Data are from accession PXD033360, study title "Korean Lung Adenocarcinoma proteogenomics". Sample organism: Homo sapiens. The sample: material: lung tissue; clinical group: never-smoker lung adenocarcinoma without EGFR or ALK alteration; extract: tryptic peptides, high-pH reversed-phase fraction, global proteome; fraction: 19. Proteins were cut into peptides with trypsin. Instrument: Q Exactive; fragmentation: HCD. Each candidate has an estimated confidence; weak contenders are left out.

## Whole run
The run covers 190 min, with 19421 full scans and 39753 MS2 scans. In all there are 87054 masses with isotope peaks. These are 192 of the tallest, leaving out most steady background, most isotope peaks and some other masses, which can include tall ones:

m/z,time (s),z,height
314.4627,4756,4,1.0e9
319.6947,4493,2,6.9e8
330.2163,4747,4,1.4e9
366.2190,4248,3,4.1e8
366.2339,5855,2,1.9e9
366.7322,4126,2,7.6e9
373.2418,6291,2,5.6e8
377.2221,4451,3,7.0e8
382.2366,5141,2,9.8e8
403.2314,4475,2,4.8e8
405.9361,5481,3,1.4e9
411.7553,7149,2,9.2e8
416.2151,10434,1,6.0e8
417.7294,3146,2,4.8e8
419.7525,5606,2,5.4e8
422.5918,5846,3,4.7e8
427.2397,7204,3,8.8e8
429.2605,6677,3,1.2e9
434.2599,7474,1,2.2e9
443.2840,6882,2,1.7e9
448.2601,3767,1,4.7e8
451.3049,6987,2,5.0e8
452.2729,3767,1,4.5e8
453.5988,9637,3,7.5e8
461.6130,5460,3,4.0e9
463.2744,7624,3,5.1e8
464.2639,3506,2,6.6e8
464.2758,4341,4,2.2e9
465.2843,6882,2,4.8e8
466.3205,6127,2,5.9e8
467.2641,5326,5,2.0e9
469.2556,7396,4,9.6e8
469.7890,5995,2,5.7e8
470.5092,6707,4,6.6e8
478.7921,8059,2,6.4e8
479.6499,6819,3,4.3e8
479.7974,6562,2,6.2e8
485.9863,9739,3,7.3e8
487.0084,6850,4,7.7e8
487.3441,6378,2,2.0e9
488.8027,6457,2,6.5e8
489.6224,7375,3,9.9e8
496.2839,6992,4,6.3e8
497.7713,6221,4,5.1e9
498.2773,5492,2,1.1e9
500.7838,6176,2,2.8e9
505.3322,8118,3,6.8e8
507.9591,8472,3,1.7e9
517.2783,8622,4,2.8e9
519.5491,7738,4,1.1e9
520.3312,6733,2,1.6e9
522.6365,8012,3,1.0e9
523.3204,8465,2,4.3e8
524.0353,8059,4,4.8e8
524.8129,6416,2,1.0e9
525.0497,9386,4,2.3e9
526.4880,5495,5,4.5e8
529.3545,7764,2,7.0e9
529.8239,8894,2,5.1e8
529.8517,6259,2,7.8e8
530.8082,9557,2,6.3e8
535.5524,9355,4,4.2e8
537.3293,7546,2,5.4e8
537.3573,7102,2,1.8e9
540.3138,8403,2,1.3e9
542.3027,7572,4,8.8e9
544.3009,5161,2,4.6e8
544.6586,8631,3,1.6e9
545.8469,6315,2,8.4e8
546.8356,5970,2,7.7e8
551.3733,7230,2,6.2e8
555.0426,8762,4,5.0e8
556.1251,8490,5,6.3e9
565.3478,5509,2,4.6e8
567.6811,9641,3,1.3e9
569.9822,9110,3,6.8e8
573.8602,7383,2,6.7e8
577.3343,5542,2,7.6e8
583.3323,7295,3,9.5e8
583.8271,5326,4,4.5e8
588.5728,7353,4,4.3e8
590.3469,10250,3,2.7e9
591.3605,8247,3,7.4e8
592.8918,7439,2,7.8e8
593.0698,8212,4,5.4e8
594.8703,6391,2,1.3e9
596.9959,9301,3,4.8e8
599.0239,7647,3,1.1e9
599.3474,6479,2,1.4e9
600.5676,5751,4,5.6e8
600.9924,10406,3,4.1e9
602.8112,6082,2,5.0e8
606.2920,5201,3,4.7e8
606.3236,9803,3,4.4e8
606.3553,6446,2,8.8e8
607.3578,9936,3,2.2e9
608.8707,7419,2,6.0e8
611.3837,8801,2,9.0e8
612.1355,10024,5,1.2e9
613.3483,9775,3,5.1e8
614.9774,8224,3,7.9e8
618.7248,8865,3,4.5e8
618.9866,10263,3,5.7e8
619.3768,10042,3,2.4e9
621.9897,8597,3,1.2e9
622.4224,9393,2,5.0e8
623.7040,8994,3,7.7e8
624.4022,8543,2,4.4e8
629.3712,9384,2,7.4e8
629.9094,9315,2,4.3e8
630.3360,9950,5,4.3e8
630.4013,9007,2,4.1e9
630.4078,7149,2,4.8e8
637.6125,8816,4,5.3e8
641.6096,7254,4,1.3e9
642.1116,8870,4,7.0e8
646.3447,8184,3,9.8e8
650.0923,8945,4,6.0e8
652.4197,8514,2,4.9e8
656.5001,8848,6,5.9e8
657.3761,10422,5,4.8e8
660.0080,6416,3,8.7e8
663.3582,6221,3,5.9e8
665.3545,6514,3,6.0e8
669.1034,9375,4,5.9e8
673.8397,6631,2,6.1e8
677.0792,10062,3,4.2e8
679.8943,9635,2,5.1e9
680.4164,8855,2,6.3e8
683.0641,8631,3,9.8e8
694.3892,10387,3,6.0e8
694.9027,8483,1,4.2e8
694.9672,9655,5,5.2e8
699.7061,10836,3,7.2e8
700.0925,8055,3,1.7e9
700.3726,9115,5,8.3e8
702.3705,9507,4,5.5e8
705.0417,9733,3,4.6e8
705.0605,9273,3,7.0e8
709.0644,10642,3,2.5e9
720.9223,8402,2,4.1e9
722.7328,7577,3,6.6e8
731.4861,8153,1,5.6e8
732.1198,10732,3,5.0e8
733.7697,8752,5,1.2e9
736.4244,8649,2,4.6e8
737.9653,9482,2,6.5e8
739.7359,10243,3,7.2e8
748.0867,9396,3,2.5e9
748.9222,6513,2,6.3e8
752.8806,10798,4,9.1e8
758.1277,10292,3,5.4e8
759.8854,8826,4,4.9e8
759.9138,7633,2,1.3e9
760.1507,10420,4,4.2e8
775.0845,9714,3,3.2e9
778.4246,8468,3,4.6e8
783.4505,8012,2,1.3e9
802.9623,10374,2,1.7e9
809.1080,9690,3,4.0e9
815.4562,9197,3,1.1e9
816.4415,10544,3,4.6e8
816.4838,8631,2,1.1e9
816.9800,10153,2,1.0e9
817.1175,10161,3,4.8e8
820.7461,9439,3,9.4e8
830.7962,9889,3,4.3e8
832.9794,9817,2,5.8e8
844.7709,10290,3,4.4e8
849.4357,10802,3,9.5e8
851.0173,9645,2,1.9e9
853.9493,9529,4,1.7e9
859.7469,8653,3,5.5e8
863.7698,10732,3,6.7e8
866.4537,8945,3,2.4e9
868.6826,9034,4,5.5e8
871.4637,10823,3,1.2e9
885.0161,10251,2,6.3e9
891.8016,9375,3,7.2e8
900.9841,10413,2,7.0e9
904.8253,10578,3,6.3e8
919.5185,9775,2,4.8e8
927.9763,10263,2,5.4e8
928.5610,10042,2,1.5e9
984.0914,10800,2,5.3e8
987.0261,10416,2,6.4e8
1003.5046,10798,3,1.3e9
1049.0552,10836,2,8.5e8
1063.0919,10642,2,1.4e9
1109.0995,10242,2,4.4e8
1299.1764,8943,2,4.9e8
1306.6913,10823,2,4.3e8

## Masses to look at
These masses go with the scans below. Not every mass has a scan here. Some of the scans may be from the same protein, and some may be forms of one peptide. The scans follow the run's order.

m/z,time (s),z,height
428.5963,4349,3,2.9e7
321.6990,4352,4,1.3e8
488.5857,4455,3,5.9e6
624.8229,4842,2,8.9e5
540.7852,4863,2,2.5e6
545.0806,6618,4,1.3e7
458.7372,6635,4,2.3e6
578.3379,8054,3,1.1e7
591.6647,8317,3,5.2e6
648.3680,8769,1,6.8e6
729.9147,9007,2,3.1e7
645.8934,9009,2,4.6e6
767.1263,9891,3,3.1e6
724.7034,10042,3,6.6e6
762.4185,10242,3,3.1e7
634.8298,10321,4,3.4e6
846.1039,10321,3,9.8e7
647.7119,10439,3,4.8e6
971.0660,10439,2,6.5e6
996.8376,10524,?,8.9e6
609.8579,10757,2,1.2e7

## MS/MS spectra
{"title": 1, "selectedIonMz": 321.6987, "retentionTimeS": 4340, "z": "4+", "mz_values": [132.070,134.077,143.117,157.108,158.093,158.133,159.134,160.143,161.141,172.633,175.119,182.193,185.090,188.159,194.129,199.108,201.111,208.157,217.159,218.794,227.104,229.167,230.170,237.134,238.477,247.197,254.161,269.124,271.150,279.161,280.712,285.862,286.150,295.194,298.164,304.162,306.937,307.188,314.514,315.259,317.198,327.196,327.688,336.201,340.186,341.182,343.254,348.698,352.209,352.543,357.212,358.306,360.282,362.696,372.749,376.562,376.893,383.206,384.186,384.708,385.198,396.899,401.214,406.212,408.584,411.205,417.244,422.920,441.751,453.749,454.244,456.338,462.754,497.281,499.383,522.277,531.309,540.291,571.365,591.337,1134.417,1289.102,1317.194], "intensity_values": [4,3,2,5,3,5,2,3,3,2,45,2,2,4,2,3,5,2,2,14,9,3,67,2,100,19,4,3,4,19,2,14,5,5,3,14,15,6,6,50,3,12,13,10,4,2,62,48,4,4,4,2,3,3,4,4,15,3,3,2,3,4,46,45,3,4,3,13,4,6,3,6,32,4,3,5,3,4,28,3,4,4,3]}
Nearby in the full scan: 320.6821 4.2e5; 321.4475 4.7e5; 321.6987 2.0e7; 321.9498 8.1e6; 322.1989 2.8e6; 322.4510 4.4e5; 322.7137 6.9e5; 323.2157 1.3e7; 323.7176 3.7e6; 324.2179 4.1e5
Fragment ions: {"157.108": "y1-H2O", "158.093": "y1-NH3", "175.119": "y1", "199.108": "internal PE-CO", "201.111": "y3 2+", "227.104": "internal PE", "230.170": "intact tag", "238.477": "y5 3+", "254.161": "internal RP", "279.161": "y4 2+", "286.150": "y2-H2O", "295.194": "b5 3+", "304.162": "y2", "314.514": "y7 3+", "315.259": "a1", "317.198": "parent-H2O 4+", "343.254": "b1", "348.698": "y5-NH3 2+", "357.212": "y5 2+", "383.206": "y3-H2O", "384.186": "y3-NH3", "401.214": "y3", "406.212": "y6-NH3 2+", "456.338": "b2", "462.754": "y7-NH3 2+", "540.291": "y4-NH3", "571.365": "b3"}
Sequences that fit:
* (+229.16)-IIDRRPER (confidence 99%)
From: SERPINE1 mRNA-binding protein 1 (SERBP1, Q8NC51)

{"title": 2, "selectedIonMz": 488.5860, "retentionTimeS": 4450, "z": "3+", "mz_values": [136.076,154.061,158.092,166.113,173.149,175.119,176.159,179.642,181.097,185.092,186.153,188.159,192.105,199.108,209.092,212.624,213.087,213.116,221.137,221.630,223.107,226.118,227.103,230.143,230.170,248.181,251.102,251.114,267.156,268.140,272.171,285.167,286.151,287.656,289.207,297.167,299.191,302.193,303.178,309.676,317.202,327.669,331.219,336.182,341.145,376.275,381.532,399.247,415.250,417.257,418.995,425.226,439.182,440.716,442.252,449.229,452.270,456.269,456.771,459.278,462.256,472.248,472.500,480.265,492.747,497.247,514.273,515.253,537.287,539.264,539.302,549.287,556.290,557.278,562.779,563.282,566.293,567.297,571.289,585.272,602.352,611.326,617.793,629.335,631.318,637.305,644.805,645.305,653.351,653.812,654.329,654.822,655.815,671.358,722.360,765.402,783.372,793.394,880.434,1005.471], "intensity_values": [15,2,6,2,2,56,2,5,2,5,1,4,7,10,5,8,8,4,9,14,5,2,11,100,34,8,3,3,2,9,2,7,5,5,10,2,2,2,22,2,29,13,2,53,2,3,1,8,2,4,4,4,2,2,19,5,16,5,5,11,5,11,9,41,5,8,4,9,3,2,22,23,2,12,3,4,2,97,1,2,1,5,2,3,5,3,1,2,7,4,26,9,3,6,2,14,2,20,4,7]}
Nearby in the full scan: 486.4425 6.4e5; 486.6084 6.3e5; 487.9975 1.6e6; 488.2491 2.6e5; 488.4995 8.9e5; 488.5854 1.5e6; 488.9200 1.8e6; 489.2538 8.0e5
Fragment ions: {"136.076": "immonium Y", "158.092": "y1-NH3", "166.113": "y2 2+", "175.119": "y1", "185.092": "internal SP", "199.108": "internal PE-CO", "209.092": "internal PE-H2O", "213.087": "internal PD", "221.630": "y3-NH3 2+", "223.107": "internal YS-CO", "227.103": "internal PE", "230.143": "y3 2+", "230.170": "intact tag", "251.102": "internal YS", "285.167": "internal QR", "287.656": "y4 2+", "289.207": "a1", "317.202": "b1", "327.669": "y5-NH3 2+", "331.219": "y2", "336.182": "y5 2+", "341.145": "internal PDQ", "439.182": "internal PEPD", "440.716": "y7-NH3 2+", "442.252": "y3-NH3", "449.229": "y7 2+", "452.270": "a2", "459.278": "y3", "462.256": "b2-H2O", "480.265": "b2", "492.747": "y8 2+", "497.247": "internal PDQR", "539.302": "a3", "549.287": "b3-H2O", "556.290": "y4-H2O", "557.278": "y4-NH3", "567.297": "b3", "653.351": "y5-H2O", "654.329": "y5-NH3", "671.358": "y5", "765.402": "a5", "783.372": "y6-NH3", "793.394": "b5", "880.434": "y7-NH3", "1005.471": "b7"}
Sequences that fit:
* (+229.16)-SYSPEPDQRR (confidence 99%)
From: Tripeptidyl-peptidase 1 (TPP1, O14773)

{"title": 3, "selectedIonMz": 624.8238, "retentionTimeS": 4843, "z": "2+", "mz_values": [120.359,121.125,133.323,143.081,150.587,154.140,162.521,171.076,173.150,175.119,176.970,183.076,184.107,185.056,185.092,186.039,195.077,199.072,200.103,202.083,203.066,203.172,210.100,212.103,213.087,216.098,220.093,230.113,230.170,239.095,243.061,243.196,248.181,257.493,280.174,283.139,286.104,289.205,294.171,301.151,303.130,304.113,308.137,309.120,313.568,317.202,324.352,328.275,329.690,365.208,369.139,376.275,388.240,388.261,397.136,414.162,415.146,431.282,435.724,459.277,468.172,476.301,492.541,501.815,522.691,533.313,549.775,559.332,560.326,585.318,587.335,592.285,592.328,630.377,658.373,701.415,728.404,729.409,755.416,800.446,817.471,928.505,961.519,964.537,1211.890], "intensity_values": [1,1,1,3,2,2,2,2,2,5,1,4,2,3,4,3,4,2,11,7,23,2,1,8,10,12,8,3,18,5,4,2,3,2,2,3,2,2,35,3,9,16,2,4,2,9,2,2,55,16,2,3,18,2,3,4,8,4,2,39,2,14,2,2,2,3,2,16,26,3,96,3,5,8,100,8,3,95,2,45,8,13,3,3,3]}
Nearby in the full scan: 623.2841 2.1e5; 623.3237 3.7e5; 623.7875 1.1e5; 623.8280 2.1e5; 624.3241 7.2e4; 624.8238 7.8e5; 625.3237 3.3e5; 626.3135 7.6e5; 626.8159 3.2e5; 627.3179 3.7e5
Fragment ions: {"143.081": "internal AA", "200.103": "internal AQ", "202.083": "y2-H2O", "203.066": "y2-NH3", "212.103": "internal QT-H2O", "216.098": "internal TN", "220.093": "y2", "230.113": "internal QT", "230.170": "intact tag", "283.139": "internal AQT-H2O", "289.205": "a1", "301.151": "internal AQT", "303.130": "y3-H2O", "304.113": "y3-NH3", "317.202": "b1", "388.240": "b2", "431.282": "a3", "459.277": "b3", "587.335": "b4", "630.377": "a5", "658.373": "b5", "701.415": "a6", "729.409": "b6", "800.446": "b7", "928.505": "b8"}
Sequences that fit:
* (+229.16)-SAAQAAAQTNS (confidence 99%)
From: SERPINE1 mRNA-binding protein 1 (SERBP1, Q8NC51)

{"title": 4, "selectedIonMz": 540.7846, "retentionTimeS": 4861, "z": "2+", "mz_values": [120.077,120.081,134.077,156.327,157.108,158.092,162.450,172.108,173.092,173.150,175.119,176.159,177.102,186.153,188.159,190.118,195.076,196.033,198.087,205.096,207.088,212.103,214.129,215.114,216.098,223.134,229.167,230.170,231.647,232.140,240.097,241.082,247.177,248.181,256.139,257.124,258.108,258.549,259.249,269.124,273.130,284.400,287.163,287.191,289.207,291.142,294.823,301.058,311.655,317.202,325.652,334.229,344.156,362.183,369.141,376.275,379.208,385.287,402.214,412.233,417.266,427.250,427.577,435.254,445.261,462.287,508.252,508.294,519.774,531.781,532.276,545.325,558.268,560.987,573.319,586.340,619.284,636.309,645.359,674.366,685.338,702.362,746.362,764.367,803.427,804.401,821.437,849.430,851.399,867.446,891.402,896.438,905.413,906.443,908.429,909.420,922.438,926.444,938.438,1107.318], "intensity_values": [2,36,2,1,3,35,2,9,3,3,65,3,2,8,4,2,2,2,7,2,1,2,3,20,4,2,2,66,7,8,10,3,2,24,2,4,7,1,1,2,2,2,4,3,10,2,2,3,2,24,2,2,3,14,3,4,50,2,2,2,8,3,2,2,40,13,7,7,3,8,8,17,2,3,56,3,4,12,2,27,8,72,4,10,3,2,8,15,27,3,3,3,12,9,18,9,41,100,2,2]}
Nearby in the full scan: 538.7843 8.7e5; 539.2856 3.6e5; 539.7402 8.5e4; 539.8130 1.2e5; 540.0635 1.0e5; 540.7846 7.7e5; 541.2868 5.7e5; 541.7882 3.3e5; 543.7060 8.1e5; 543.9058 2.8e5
Fragment ions: {"120.081": "immonium F", "157.108": "y1-H2O", "158.092": "y1-NH3", "175.119": "y1", "177.102": "internal FG-CO", "205.096": "internal FG", "214.129": "y2-H2O", "215.114": "y2-NH3", "230.170": "intact tag", "232.140": "y2", "240.097": "internal QE-H2O", "257.124": "internal QQ", "258.108": "internal QE", "289.207": "a1", "317.202": "b1", "362.183": "y3-NH3", "379.208": "y3", "417.266": "a2", "427.250": "b2-H2O", "445.261": "b2", "508.252": "y4", "531.781": "parent-H2O 2+", "532.276": "parent-NH3 2+", "545.325": "a3", "573.319": "b3", "619.284": "y5-NH3", "636.309": "y5", "674.366": "a4", "685.338": "b4-NH3", "702.362": "b4", "746.362": "y6-H2O", "764.367": "y6", "821.437": "a5", "849.430": "b5", "906.443": "b6"}
Sequences that fit:
* (+229.16)-SQQEFGR (confidence 99%)
From: 26S proteasome non-ATPase regulatory subunit 4 (PSMD4, P55036)

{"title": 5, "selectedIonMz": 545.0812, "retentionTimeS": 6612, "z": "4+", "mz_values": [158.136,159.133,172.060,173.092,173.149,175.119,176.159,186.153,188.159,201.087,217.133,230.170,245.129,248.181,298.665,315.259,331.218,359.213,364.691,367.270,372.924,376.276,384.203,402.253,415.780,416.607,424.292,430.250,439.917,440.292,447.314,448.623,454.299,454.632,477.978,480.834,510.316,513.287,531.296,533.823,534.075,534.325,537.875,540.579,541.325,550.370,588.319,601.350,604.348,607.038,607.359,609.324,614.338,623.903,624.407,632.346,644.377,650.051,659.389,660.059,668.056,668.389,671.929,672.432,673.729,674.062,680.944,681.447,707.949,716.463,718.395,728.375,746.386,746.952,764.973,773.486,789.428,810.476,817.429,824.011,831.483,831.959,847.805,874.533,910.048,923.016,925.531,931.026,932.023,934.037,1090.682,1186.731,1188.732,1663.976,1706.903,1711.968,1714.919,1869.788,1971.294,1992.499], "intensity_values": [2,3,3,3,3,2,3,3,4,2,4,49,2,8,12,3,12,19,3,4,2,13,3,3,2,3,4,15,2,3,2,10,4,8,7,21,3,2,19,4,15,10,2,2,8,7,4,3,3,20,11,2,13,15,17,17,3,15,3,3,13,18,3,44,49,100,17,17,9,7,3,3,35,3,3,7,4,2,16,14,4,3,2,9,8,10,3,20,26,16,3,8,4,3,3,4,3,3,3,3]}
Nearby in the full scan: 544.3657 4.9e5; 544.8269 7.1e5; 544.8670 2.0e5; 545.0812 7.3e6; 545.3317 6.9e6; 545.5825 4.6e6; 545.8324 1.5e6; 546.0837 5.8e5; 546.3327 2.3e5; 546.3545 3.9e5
Fragment ions: {"230.170": "intact tag", "331.218": "a1", "359.213": "b1", "367.270": "y2 2+", "372.924": "y5 3+", "376.276": "y1", "402.253": "a2", "415.780": "y3-NH3 2+", "424.292": "y3 2+", "430.250": "b2", "454.299": "y7 3+", "477.978": "y8 3+", "480.834": "y4 2+", "513.287": "b3-H2O", "531.296": "b3", "540.579": "parent-H2O 4+", "550.370": "y5-NH3 2+", "601.350": "b12 3+", "604.348": "a4", "607.038": "y12 3+", "609.324": "b9 2+", "614.338": "b4-H2O", "623.903": "y6-NH3 2+", "624.407": "y6-NH3 2+ iso1", "632.346": "b4", "672.432": "y7-NH3 2+", "680.944": "y7 2+", "681.447": "y7 2+ iso1", "707.949": "y8-NH3 2+", "716.463": "y8 2+", "718.395": "a5", "728.375": "b5-H2O", "746.386": "b5", "764.973": "y9-NH3 2+", "773.486": "y9 2+", "789.428": "a6", "817.429": "b6", "824.011": "y10 2+", "874.533": "y11 2+", "910.048": "y12 2+"}
Sequences that fit:
* (+229.16)-EATTNAPFRLNK(+229.16)K(+229.16) (confidence 99%)
From: Leukocyte elastase inhibitor (SERPINB1, P30740)

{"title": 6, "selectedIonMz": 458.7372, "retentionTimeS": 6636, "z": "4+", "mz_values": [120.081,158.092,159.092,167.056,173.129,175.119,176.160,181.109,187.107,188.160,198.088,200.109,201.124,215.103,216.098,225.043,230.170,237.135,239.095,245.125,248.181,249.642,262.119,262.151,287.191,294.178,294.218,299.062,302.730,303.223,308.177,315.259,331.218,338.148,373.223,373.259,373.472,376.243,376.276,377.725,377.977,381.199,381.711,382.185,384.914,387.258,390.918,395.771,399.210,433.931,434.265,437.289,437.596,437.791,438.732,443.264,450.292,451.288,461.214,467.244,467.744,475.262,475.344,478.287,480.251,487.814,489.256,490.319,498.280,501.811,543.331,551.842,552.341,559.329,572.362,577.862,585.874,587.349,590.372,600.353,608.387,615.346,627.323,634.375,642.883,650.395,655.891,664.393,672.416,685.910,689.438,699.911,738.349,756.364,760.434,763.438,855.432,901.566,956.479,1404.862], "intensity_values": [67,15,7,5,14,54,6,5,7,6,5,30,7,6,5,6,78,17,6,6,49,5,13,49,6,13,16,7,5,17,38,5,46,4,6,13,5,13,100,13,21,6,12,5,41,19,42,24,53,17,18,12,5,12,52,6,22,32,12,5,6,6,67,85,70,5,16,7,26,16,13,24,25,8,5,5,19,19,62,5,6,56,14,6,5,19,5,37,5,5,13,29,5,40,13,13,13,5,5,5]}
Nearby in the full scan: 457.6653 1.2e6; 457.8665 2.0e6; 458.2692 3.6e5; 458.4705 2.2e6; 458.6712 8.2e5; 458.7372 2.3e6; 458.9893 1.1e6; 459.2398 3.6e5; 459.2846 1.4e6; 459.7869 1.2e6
Fragment ions: {"120.081": "immonium F", "158.092": "y1-NH3", "173.129": "internal TV-CO", "175.119": "y1", "198.088": "internal NT-H2O", "200.109": "y3 2+", "201.124": "internal TV", "216.098": "internal NT", "230.170": "intact tag", "237.135": "internal VH", "245.125": "y2-NH3", "249.642": "y4 2+", "262.119": "internal FN", "262.151": "y2", "303.223": "a1", "308.177": "b3 2+", "331.218": "b1", "381.199": "y3-H2O", "381.711": "b4 2+", "382.185": "y3-NH3", "399.210": "y3", "438.732": "b5 2+", "450.292": "a2", "478.287": "b2", "480.251": "b6-H2O 2+", "489.256": "b6 2+", "498.280": "y4", "587.349": "a3", "615.346": "b3", "627.323": "y5", "738.349": "y6-H2O", "756.364": "y6", "855.432": "y7", "956.479": "y8"}
Sequences that fit:
* (+229.16)-TFHFNTVEEVHSR (confidence 99%)
From: Leukocyte elastase inhibitor (SERPINB1, P30740)

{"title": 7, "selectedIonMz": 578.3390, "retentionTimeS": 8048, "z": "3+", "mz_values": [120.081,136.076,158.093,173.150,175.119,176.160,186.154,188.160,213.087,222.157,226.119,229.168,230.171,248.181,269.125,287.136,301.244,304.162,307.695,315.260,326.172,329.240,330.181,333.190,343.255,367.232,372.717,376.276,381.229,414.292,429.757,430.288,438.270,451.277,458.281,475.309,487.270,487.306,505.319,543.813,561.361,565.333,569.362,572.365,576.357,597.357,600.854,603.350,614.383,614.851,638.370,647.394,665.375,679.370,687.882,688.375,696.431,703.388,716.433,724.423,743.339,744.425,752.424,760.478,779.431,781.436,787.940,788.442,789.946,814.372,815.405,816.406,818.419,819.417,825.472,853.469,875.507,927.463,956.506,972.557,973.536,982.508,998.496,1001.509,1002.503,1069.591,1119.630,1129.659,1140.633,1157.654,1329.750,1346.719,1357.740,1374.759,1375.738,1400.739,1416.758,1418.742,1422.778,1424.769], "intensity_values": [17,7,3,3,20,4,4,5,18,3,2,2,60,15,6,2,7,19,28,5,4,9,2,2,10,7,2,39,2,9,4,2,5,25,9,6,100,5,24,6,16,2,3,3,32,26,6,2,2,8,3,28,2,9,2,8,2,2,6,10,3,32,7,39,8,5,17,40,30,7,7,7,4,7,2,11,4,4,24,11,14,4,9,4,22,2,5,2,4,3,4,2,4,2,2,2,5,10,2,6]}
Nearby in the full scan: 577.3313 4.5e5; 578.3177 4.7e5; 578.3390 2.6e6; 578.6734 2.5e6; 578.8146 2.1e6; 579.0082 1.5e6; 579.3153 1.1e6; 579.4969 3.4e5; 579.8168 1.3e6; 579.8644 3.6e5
Fragment ions: {"120.081": "immonium F", "213.087": "internal PD", "230.171": "intact tag", "301.244": "a1", "307.695": "b3 2+", "326.172": "internal PDL", "329.240": "b1", "372.717": "b4-NH3 2+", "376.276": "y1", "381.229": "b4 2+", "429.757": "b5 2+", "430.288": "a2", "458.281": "b2", "487.270": "b6 2+", "487.306": "y2-H2O", "505.319": "y2", "543.813": "b7 2+", "576.357": "y3", "597.357": "b3-NH3", "614.383": "b3", "614.851": "b9 2+", "638.370": "y9 2+", "647.394": "y4", "679.370": "b10 2+", "744.425": "b4-NH3", "760.478": "y5", "875.507": "y6", "956.506": "b6-NH3", "972.557": "y7", "973.536": "b6", "1069.591": "b7-NH3", "1119.630": "y8", "1129.659": "a8", "1140.633": "b8-NH3", "1157.654": "b8", "1357.740": "b10"}
Sequences that fit:
* (+229.16)-VERFPDLAAEK(+229.16) (confidence 99%)
From: Coiled-coil domain-containing protein 25 (CCDC25, Q86WR0)

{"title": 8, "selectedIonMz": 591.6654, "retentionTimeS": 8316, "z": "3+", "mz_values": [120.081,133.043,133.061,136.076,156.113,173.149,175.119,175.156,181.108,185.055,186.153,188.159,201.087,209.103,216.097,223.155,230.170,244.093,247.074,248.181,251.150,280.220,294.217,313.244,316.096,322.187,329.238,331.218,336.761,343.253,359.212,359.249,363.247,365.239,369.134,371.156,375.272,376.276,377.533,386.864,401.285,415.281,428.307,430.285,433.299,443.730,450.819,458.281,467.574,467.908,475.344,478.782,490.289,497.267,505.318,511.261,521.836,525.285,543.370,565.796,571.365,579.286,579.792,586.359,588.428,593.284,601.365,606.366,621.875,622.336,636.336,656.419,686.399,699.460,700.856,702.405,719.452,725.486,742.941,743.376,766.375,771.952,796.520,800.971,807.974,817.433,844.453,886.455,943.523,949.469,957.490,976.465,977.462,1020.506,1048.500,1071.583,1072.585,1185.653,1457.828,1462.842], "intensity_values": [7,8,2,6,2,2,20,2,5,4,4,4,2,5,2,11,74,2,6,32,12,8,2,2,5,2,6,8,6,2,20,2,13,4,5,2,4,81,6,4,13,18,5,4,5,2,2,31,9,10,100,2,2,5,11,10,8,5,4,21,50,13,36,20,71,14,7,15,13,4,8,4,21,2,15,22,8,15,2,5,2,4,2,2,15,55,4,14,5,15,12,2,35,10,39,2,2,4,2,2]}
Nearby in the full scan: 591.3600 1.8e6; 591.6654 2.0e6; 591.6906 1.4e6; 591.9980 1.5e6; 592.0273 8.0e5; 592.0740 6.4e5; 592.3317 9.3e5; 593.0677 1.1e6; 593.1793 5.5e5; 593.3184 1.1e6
Fragment ions: {"133.043": "immonium C(cam)", "181.108": "internal AH-CO", "209.103": "internal AH", "223.155": "internal HL-CO", "230.170": "intact tag", "247.074": "internal MD", "251.150": "internal HL", "322.187": "internal AHL", "331.218": "a1", "359.212": "b1", "359.249": "y1-NH3", "363.247": "y4 2+", "369.134": "internal C(+57.02)AH", "376.276": "y1", "430.285": "a2", "458.281": "b2", "475.344": "y2", "478.782": "y6 2+", "543.370": "a3", "571.365": "b3", "588.428": "y3", "593.284": "b8 2+", "702.405": "b4", "725.486": "y4", "796.520": "y5", "817.433": "b5", "949.469": "a6", "977.462": "b6", "1020.506": "a7", "1048.500": "b7", "1071.583": "y7", "1072.585": "y7 iso1"}
Sequences that fit:
* (+229.16)-EVLMDC(+57.02)AHLVK(+229.16) (confidence 99%)
From: Coiled-coil domain-containing protein 25 (CCDC25, Q86WR0)
Likely interfering peptide: (+229.16)-K(+229.16)LEVNEAELLR, charge 3, m/z 591.36; its peaks: y1 175.119, y3 401.285, y5 601.365, y7 844.453, y8 943.523, y10 1185.653

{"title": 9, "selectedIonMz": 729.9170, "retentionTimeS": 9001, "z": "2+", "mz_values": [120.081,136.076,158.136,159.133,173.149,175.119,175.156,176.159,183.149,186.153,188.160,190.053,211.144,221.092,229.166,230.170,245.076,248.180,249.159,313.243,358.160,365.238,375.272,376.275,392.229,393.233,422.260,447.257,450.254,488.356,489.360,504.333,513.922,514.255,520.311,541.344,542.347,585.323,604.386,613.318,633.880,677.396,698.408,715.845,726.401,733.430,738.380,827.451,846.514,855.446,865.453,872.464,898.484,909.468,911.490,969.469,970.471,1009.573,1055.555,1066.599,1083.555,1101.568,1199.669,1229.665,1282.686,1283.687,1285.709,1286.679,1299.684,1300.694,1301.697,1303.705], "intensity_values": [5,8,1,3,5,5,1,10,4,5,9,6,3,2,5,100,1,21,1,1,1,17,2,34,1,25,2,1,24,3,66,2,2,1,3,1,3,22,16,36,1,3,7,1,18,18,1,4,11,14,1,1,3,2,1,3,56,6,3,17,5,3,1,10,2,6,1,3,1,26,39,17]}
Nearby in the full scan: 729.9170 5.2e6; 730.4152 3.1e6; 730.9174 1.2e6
Fragment ions: {"136.076": "immonium Y", "221.092": "internal GY", "230.170": "intact tag", "245.076": "internal ED", "358.160": "internal IED", "365.238": "a1", "376.275": "y1", "393.233": "b1", "422.260": "a2", "450.254": "b2", "489.360": "y2", "585.323": "a3", "604.386": "y3", "613.318": "b3", "698.408": "a4", "726.401": "b4", "733.430": "y4", "827.451": "a5", "846.514": "y5", "855.446": "b5", "970.471": "b6", "1009.573": "y6", "1055.555": "a7", "1066.599": "y7", "1083.555": "b7"}
Sequences that fit:
* (+229.16)-YGYIEDLK(+229.16) (confidence 99%)
From: Leukocyte elastase inhibitor (SERPINB1, P30740)

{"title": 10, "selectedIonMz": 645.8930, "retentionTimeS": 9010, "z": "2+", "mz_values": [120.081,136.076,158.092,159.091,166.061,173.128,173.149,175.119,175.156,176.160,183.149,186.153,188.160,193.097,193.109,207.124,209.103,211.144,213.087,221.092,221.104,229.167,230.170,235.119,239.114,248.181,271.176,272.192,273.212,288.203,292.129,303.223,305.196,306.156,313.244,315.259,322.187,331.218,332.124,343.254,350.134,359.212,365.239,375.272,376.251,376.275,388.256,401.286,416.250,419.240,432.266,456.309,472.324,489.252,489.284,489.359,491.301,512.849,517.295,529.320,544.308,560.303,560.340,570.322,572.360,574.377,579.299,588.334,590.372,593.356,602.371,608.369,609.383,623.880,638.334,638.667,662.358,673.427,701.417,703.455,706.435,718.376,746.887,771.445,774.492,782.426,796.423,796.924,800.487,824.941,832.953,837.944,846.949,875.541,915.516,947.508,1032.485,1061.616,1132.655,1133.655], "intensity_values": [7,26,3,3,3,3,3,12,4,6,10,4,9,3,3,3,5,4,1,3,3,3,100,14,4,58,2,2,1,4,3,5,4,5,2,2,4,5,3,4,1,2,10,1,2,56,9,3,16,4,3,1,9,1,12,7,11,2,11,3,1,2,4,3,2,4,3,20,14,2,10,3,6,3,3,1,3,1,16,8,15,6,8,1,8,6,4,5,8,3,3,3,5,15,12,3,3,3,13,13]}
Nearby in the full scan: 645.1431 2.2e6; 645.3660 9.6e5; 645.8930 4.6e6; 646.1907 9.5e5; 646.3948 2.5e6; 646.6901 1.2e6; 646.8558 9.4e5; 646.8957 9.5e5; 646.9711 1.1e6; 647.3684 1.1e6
Fragment ions: {"159.091": "immonium W", "230.170": "intact tag", "376.275": "y1", "388.256": "a1", "416.250": "b1", "491.301": "y2", "517.295": "b2", "560.340": "a3", "570.322": "b3-H2O", "572.360": "y3-H2O", "588.334": "b3", "590.372": "y3", "673.427": "a4", "701.417": "b4", "703.455": "y4", "774.492": "y5", "800.487": "b5", "875.541": "y6", "915.516": "b6"}
Sequences that fit:
* (+229.16)-WTAIVDK(+229.16) (confidence 99%)
From: Importin-7 (IPO7, O95373)

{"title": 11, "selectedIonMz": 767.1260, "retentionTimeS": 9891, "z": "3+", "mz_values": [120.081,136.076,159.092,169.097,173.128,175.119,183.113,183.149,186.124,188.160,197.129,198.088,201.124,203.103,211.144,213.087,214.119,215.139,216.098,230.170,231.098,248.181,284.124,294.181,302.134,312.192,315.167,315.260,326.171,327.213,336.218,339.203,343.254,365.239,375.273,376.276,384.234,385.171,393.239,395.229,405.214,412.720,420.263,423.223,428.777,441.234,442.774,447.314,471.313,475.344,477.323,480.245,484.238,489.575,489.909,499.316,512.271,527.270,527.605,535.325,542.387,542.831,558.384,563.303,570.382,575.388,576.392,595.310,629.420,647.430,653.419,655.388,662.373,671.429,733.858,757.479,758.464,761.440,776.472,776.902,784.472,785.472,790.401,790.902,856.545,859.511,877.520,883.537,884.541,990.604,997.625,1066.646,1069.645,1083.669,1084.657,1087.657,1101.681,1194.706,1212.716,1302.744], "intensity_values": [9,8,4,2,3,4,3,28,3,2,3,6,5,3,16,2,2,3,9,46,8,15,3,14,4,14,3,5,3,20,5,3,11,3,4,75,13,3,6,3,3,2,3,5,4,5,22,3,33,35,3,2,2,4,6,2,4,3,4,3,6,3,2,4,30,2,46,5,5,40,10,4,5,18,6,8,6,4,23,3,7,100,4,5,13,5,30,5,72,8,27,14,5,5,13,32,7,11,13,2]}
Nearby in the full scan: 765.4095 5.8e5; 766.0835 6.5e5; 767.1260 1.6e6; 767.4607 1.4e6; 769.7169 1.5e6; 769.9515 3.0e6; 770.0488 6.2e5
Fragment ions: {"173.128": "internal VT-CO", "183.113": "internal VT-H2O", "183.149": "internal PL-CO", "186.124": "internal NV-CO", "197.129": "internal LT-H2O", "198.088": "internal TN-H2O", "201.124": "internal VT", "203.103": "internal TQ(+0.98)-CO", "211.144": "internal PL", "213.087": "internal TQ(+0.98)-H2O", "214.119": "internal NV", "215.139": "internal LT", "216.098": "internal TN", "230.170": "intact tag", "231.098": "internal TQ(+0.98)", "284.124": "internal TQ(+0.98)A-H2O", "294.181": "internal PLT-H2O", "302.134": "internal TQ(+0.98)A", "312.192": "internal PLT", "315.167": "internal VTN", "315.260": "a1", "339.203": "internal QPL", "343.254": "b1", "376.276": "y1", "441.234": "internal PLTQ(+0.98)", "471.313": "b2", "475.344": "y2", "512.271": "internal PLTQ(+0.98)A", "535.325": "y8-H2O 2+", "542.387": "a3", "558.384": "y3-H2O", "570.382": "b3", "576.392": "y3", "629.420": "y4-H2O", "647.430": "y4", "653.419": "b4-H2O", "671.429": "b4", "757.479": "a5", "758.464": "y5-H2O", "776.472": "y5", "785.472": "b5", "856.545": "a6", "859.511": "y6-H2O", "877.520": "y6", "884.541": "b6", "990.604": "y7", "997.625": "b7", "1066.646": "b8-H2O", "1069.645": "y8-H2O", "1084.657": "b8", "1087.657": "y8", "1194.706": "b9-H2O", "1212.716": "b9", "1302.744": "y10"}
Sequences that fit:
* (+229.16)-LQVTNVLSQPLTQ(+0.98)ATVK(+229.16) (confidence 99%)
From: Dolichyl-diphosphooligosaccharide--protein glycosyltransferase subunit 2 (RPN2, P04844)

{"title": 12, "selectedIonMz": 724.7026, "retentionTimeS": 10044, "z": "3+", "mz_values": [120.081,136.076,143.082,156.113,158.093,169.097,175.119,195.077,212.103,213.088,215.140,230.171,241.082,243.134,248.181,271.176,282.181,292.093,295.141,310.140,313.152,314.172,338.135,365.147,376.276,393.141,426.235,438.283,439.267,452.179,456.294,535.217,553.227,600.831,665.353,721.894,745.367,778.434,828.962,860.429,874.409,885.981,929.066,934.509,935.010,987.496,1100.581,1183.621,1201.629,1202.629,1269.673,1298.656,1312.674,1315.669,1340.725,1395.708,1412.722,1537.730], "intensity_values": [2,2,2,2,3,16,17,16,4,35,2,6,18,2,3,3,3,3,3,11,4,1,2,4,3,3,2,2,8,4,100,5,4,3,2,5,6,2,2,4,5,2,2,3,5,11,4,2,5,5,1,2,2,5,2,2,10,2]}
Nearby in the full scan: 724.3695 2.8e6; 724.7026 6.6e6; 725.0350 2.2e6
Fragment ions: {"158.093": "y1-NH3", "169.097": "internal PA", "175.119": "y1", "212.103": "internal PN", "213.088": "internal DP", "215.140": "internal TI", "241.082": "b2-CH4SO", "243.134": "internal IE", "271.176": "y2-NH3", "282.181": "internal PAL", "295.141": "internal PNT-H2O", "313.152": "internal PNT", "314.172": "internal IEA", "338.135": "b3-CH4SO", "426.235": "internal PNTI", "438.283": "y4-H2O", "439.267": "y4-NH3", "452.179": "b4-CH4SO", "456.294": "y4", "553.227": "b5-CH4SO", "600.831": "y11 2+", "665.353": "y12 2+", "721.894": "y13 2+", "778.434": "y14 2+", "828.962": "y15 2+", "860.429": "y8", "885.981": "y16 2+", "934.509": "y17 2+", "935.010": "y17 2+ iso1", "1183.621": "y11-NH3"}
Sequences that fit:
* (+42.01)-M(+15.99)DPNTIIEALRGTMDPALR (confidence 90%)
From: Importin-7 (IPO7, O95373)

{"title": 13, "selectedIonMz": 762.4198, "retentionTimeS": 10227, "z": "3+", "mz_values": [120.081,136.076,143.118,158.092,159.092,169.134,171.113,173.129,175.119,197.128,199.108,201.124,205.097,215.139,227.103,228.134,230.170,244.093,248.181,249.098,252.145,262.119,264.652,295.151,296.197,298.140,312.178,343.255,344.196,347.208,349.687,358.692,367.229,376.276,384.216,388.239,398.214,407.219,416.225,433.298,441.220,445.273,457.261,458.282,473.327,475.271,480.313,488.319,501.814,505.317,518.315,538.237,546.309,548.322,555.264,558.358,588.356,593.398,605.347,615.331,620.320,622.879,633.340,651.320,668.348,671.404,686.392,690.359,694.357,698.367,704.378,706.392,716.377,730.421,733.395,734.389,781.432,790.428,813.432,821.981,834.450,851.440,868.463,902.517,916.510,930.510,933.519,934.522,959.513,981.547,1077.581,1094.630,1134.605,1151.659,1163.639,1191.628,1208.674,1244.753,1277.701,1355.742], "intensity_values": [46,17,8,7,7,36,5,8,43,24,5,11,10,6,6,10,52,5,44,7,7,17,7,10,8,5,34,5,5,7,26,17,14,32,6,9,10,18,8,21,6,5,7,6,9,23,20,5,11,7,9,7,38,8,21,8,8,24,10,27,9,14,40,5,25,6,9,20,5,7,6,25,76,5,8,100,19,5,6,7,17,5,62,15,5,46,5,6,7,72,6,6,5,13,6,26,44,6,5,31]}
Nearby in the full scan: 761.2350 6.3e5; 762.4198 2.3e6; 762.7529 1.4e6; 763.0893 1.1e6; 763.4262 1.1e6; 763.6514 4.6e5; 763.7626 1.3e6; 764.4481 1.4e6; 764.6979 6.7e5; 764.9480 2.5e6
Fragment ions: {"120.081": "immonium F", "143.118": "internal GI-CO", "158.092": "y1-NH3", "169.134": "internal PV-CO", "171.113": "internal GI", "173.129": "internal LS-CO", "175.119": "y1", "197.128": "internal PV", "199.108": "internal TP", "201.124": "internal LS", "205.097": "internal FG", "228.134": "internal IN", "230.170": "intact tag", "244.093": "internal NE", "262.119": "internal FGG", "295.151": "y2-NH3", "312.178": "y2", "344.196": "internal PVF", "388.239": "b2", "441.220": "y3", "457.261": "b3-H2O", "475.271": "b3", "518.315": "a4", "538.237": "y4-NH3", "546.309": "b4", "555.264": "y4", "605.347": "a5", "615.331": "b5-H2O", "633.340": "b5", "651.320": "y5-NH3", "668.348": "y5", "706.392": "a6", "716.377": "b6-H2O", "734.389": "b6", "781.432": "y6", "813.432": "b7-H2O", "851.440": "y7-NH3", "868.463": "y7", "902.517": "a8", "930.510": "b8", "981.547": "y8", "1077.581": "b9", "1094.630": "y9", "1134.605": "b10", "1151.659": "y10", "1191.628": "b11", "1208.674": "y11", "1355.742": "y12"}
Sequences that fit:
* (+229.16)-GTSASTPVFGGILSLINEHR (confidence 99%)
From: Tripeptidyl-peptidase 1 (TPP1, O14773)

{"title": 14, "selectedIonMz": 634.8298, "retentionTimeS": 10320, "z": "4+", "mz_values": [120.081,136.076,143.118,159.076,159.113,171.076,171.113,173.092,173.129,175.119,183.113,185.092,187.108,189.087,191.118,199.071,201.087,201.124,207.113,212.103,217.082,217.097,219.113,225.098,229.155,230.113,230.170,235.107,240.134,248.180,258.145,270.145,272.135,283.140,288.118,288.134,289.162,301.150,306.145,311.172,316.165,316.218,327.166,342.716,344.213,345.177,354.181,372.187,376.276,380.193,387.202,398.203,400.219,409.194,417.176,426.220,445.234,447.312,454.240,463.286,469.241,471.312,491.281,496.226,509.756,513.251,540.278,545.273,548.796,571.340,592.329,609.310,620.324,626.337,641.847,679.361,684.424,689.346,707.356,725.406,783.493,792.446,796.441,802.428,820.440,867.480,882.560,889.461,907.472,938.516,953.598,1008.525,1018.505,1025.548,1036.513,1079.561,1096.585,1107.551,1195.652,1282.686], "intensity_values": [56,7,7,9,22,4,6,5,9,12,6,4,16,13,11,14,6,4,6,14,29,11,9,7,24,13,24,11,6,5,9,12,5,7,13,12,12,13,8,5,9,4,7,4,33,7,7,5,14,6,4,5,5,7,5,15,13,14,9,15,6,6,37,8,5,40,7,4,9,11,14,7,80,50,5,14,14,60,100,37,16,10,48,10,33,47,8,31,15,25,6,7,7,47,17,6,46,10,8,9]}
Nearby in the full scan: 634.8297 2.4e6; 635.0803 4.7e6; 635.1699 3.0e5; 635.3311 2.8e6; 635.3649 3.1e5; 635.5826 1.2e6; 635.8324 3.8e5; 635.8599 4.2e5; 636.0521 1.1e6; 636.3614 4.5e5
Fragment ions: {"120.081": "immonium F", "143.118": "internal VA-CO", "159.076": "internal AS", "159.113": "internal SV-CO", "171.113": "internal VA", "173.092": "internal EA-CO", "173.129": "internal SL-CO", "175.119": "y1", "183.113": "internal SL-H2O", "187.108": "internal SV", "189.087": "internal ES-CO", "191.118": "internal AF-CO", "199.071": "internal ES-H2O", "201.087": "internal EA", "201.124": "internal SL", "207.113": "internal FS-CO", "212.103": "internal ASA-H2O", "217.082": "internal ES", "217.097": "internal FS-H2O", "219.113": "internal AF", "225.098": "internal SH", "230.113": "internal ASA", "230.170": "intact tag", "235.107": "internal FS", "240.134": "internal SVA-H2O", "258.145": "internal SVA", "272.135": "y2-NH3", "288.118": "internal SEA", "288.134": "internal AFS-H2O", "289.162": "y2", "301.150": "internal ASAA", "306.145": "internal AFS", "316.218": "a1", "344.213": "b1", "345.177": "internal SVAS", "409.194": "y3-NH3", "426.220": "y3", "463.286": "a2", "491.281": "b2", "496.226": "y4-NH3", "513.251": "y4", "540.278": "y11-NH3 2+", "548.796": "y11 2+", "592.329": "a3", "609.310": "y5-NH3", "620.324": "b3", "626.337": "y5", "641.847": "y13 2+", "679.361": "a4", "689.346": "b4-H2O", "707.356": "b4", "725.406": "y6", "792.446": "a5", "796.441": "y7", "802.428": "b5-H2O", "820.440": "b5", "867.480": "y8", "889.461": "b6-H2O", "907.472": "b6", "938.516": "y9", "1008.525": "y10-NH3", "1018.505": "b7-H2O", "1025.548": "y10", "1036.513": "b7", "1079.561": "y11-NH3", "1096.585": "y11", "1107.551": "b8", "1195.652": "y12", "1282.686": "y13"}
Sequences that fit:
* (+229.16)-NFESLSEAFSVASAAAVLSHNR (confidence 99%)
From: Dolichyl-diphosphooligosaccharide--protein glycosyltransferase subunit 2 (RPN2, P04844)

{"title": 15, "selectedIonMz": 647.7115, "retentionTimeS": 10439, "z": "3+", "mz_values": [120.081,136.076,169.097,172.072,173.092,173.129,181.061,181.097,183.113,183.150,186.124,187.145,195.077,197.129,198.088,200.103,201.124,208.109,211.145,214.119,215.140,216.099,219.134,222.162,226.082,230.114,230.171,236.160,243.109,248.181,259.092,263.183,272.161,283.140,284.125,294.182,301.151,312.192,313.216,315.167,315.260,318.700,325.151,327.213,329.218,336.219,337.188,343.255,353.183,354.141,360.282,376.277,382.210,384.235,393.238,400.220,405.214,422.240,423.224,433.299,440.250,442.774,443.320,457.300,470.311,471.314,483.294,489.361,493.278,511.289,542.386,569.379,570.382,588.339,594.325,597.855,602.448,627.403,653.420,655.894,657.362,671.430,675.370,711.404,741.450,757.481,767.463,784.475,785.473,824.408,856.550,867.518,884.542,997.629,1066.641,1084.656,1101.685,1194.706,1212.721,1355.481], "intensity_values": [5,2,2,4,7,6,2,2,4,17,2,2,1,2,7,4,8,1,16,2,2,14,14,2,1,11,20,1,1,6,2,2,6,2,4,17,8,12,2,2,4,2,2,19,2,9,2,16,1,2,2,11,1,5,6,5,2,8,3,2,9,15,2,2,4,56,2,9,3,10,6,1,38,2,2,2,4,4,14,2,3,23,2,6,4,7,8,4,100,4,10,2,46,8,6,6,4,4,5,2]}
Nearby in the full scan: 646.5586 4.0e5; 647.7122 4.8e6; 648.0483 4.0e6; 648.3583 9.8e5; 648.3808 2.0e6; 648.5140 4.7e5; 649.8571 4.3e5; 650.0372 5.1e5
Against scan 11, the neutral mass is about 358.24 Da lighter. The peaks in common include scan 11's b2, b3, b4, b5, b6, b7, b8 and b9.
Fragment ions: {"173.092": "internal AT", "183.150": "internal PL-CO", "186.124": "internal NV-CO", "187.145": "internal LT-CO", "197.129": "internal LT-H2O", "198.088": "internal TN-H2O", "200.103": "internal QA", "201.124": "y2-H2O", "211.145": "internal PL", "214.119": "internal NV", "215.140": "internal LT", "216.099": "internal TN", "219.134": "y2", "230.114": "internal TQ", "230.171": "intact tag", "272.161": "y3-H2O", "283.140": "internal TQA-H2O", "294.182": "internal PLT-H2O", "301.151": "internal TQA", "312.192": "internal PLT", "315.167": "internal VTN", "315.260": "a1", "343.255": "b1", "400.220": "y4-H2O", "440.250": "internal QPLT", "443.320": "a2", "471.314": "b2", "511.289": "internal PLTQA", "542.386": "a3", "570.382": "b3", "653.420": "b4-H2O", "671.430": "b4", "711.404": "y7-H2O", "757.481": "a5", "767.463": "b5-H2O", "785.473": "b5", "856.550": "a6", "867.518": "b6-NH3", "884.542": "b6", "997.629": "b7", "1066.641": "b8-H2O", "1084.656": "b8", "1194.706": "b9-H2O", "1212.721": "b9"}
Sequences that fit:
* (+229.16)-LQVTNVLSQPLTQATV (confidence 99%)
From: Dolichyl-diphosphooligosaccharide--protein glycosyltransferase subunit 2 (RPN2, P04844)

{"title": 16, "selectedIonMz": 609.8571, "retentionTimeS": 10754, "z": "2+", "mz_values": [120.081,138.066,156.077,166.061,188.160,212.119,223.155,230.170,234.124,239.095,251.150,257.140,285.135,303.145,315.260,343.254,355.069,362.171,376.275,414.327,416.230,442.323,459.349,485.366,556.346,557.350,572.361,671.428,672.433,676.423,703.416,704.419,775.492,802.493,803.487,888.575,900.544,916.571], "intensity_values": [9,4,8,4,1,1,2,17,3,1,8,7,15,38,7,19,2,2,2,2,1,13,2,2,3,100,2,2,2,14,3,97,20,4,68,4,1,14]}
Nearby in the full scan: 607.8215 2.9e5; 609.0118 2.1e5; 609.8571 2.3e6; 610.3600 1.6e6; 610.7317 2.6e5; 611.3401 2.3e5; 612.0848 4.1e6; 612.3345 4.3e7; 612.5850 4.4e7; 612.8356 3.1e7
Fragment ions: {"120.081": "immonium F", "223.155": "internal IH-CO", "230.170": "intact tag", "251.150": "internal IH", "285.135": "y2-H2O", "303.145": "y2", "315.260": "a1", "343.254": "b1", "362.171": "internal VDF", "414.327": "a2", "416.230": "y3", "442.323": "b2", "557.350": "b3", "676.423": "a4", "704.419": "b4", "775.492": "a5", "803.487": "b5", "888.575": "a6", "916.571": "b6"}
Sequences that fit:
* (+229.16)-LVDFVIHF (confidence 99%)
From: Actin-related protein 2/3 complex subunit 4 (ARPC4, P59998)

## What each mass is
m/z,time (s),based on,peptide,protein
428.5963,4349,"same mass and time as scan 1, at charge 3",(+229.16)-IIDRRPER,SERBP1
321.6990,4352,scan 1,(+229.16)-IIDRRPER,SERBP1
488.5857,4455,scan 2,(+229.16)-SYSPEPDQRR,TPP1
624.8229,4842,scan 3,(+229.16)-SAAQAAAQTNS,SERBP1
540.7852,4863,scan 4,(+229.16)-SQQEFGR,PSMD4
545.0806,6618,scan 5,(+229.16)-EATTNAPFRLNK(+229.16)K(+229.16),SERPINB1
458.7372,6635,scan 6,(+229.16)-TFHFNTVEEVHSR,SERPINB1
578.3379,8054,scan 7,(+229.16)-VERFPDLAAEK(+229.16),CCDC25
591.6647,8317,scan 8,(+229.16)-EVLMDC(+57.02)AHLVK(+229.16),CCDC25
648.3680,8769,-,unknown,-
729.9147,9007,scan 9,(+229.16)-YGYIEDLK(+229.16),SERPINB1
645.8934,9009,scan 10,(+229.16)-WTAIVDK(+229.16),IPO7
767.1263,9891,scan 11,(+229.16)-LQVTNVLSQPLTQ(+0.98)ATVK(+229.16),RPN2
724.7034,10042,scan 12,(+42.01)-M(+15.99)DPNTIIEALRGTMDPALR,IPO7
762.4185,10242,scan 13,(+229.16)-GTSASTPVFGGILSLINEHR,TPP1
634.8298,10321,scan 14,(+229.16)-NFESLSEAFSVASAAAVLSHNR,RPN2
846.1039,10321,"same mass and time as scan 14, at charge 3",(+229.16)-NFESLSEAFSVASAAAVLSHNR,RPN2
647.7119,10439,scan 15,(+229.16)-LQVTNVLSQPLTQATV,RPN2
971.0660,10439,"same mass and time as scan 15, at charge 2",(+229.16)-LQVTNVLSQPLTQATV,RPN2
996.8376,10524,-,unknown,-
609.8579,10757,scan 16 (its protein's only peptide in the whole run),(+229.16)-LVDFVIHF,ARPC4 (rests on one peptide)

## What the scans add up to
- Scans 1 and 3: 2 peptides of SERPINE1 mRNA-binding protein 1 (SERBP1, Q8NC51). These scans cover residues 53-63 and 123-130 of its 408 residues.
- Scans 2 and 13: 2 peptides of Tripeptidyl-peptidase 1 (TPP1, O14773). These scans cover residues 20-29 and 473-492 of its 563 residues.
- Scans 5, 6 and 9: 3 peptides of Leukocyte elastase inhibitor (SERPINB1, P30740). These scans cover residues 57-69, 178-190 and 206-213 of its 379 residues.
- Scans 7 and 8: 2 peptides of Coiled-coil domain-containing protein 25 (CCDC25, Q86WR0). These scans cover residues 66-76 and 138-148 of its 208 residues.
- Scans 10 and 12: 2 peptides of Importin-7 (IPO7, O95373). These scans cover residues 1-19 and 126-132 of its 1038 residues.
- Scans 11, 14 and 15: 3 peptides of Dolichyl-diphosphooligosaccharide--protein glycosyltransferase subunit 2 (RPN2, P04844). These scans cover residues 245-266 and 290-306 of its 631 residues.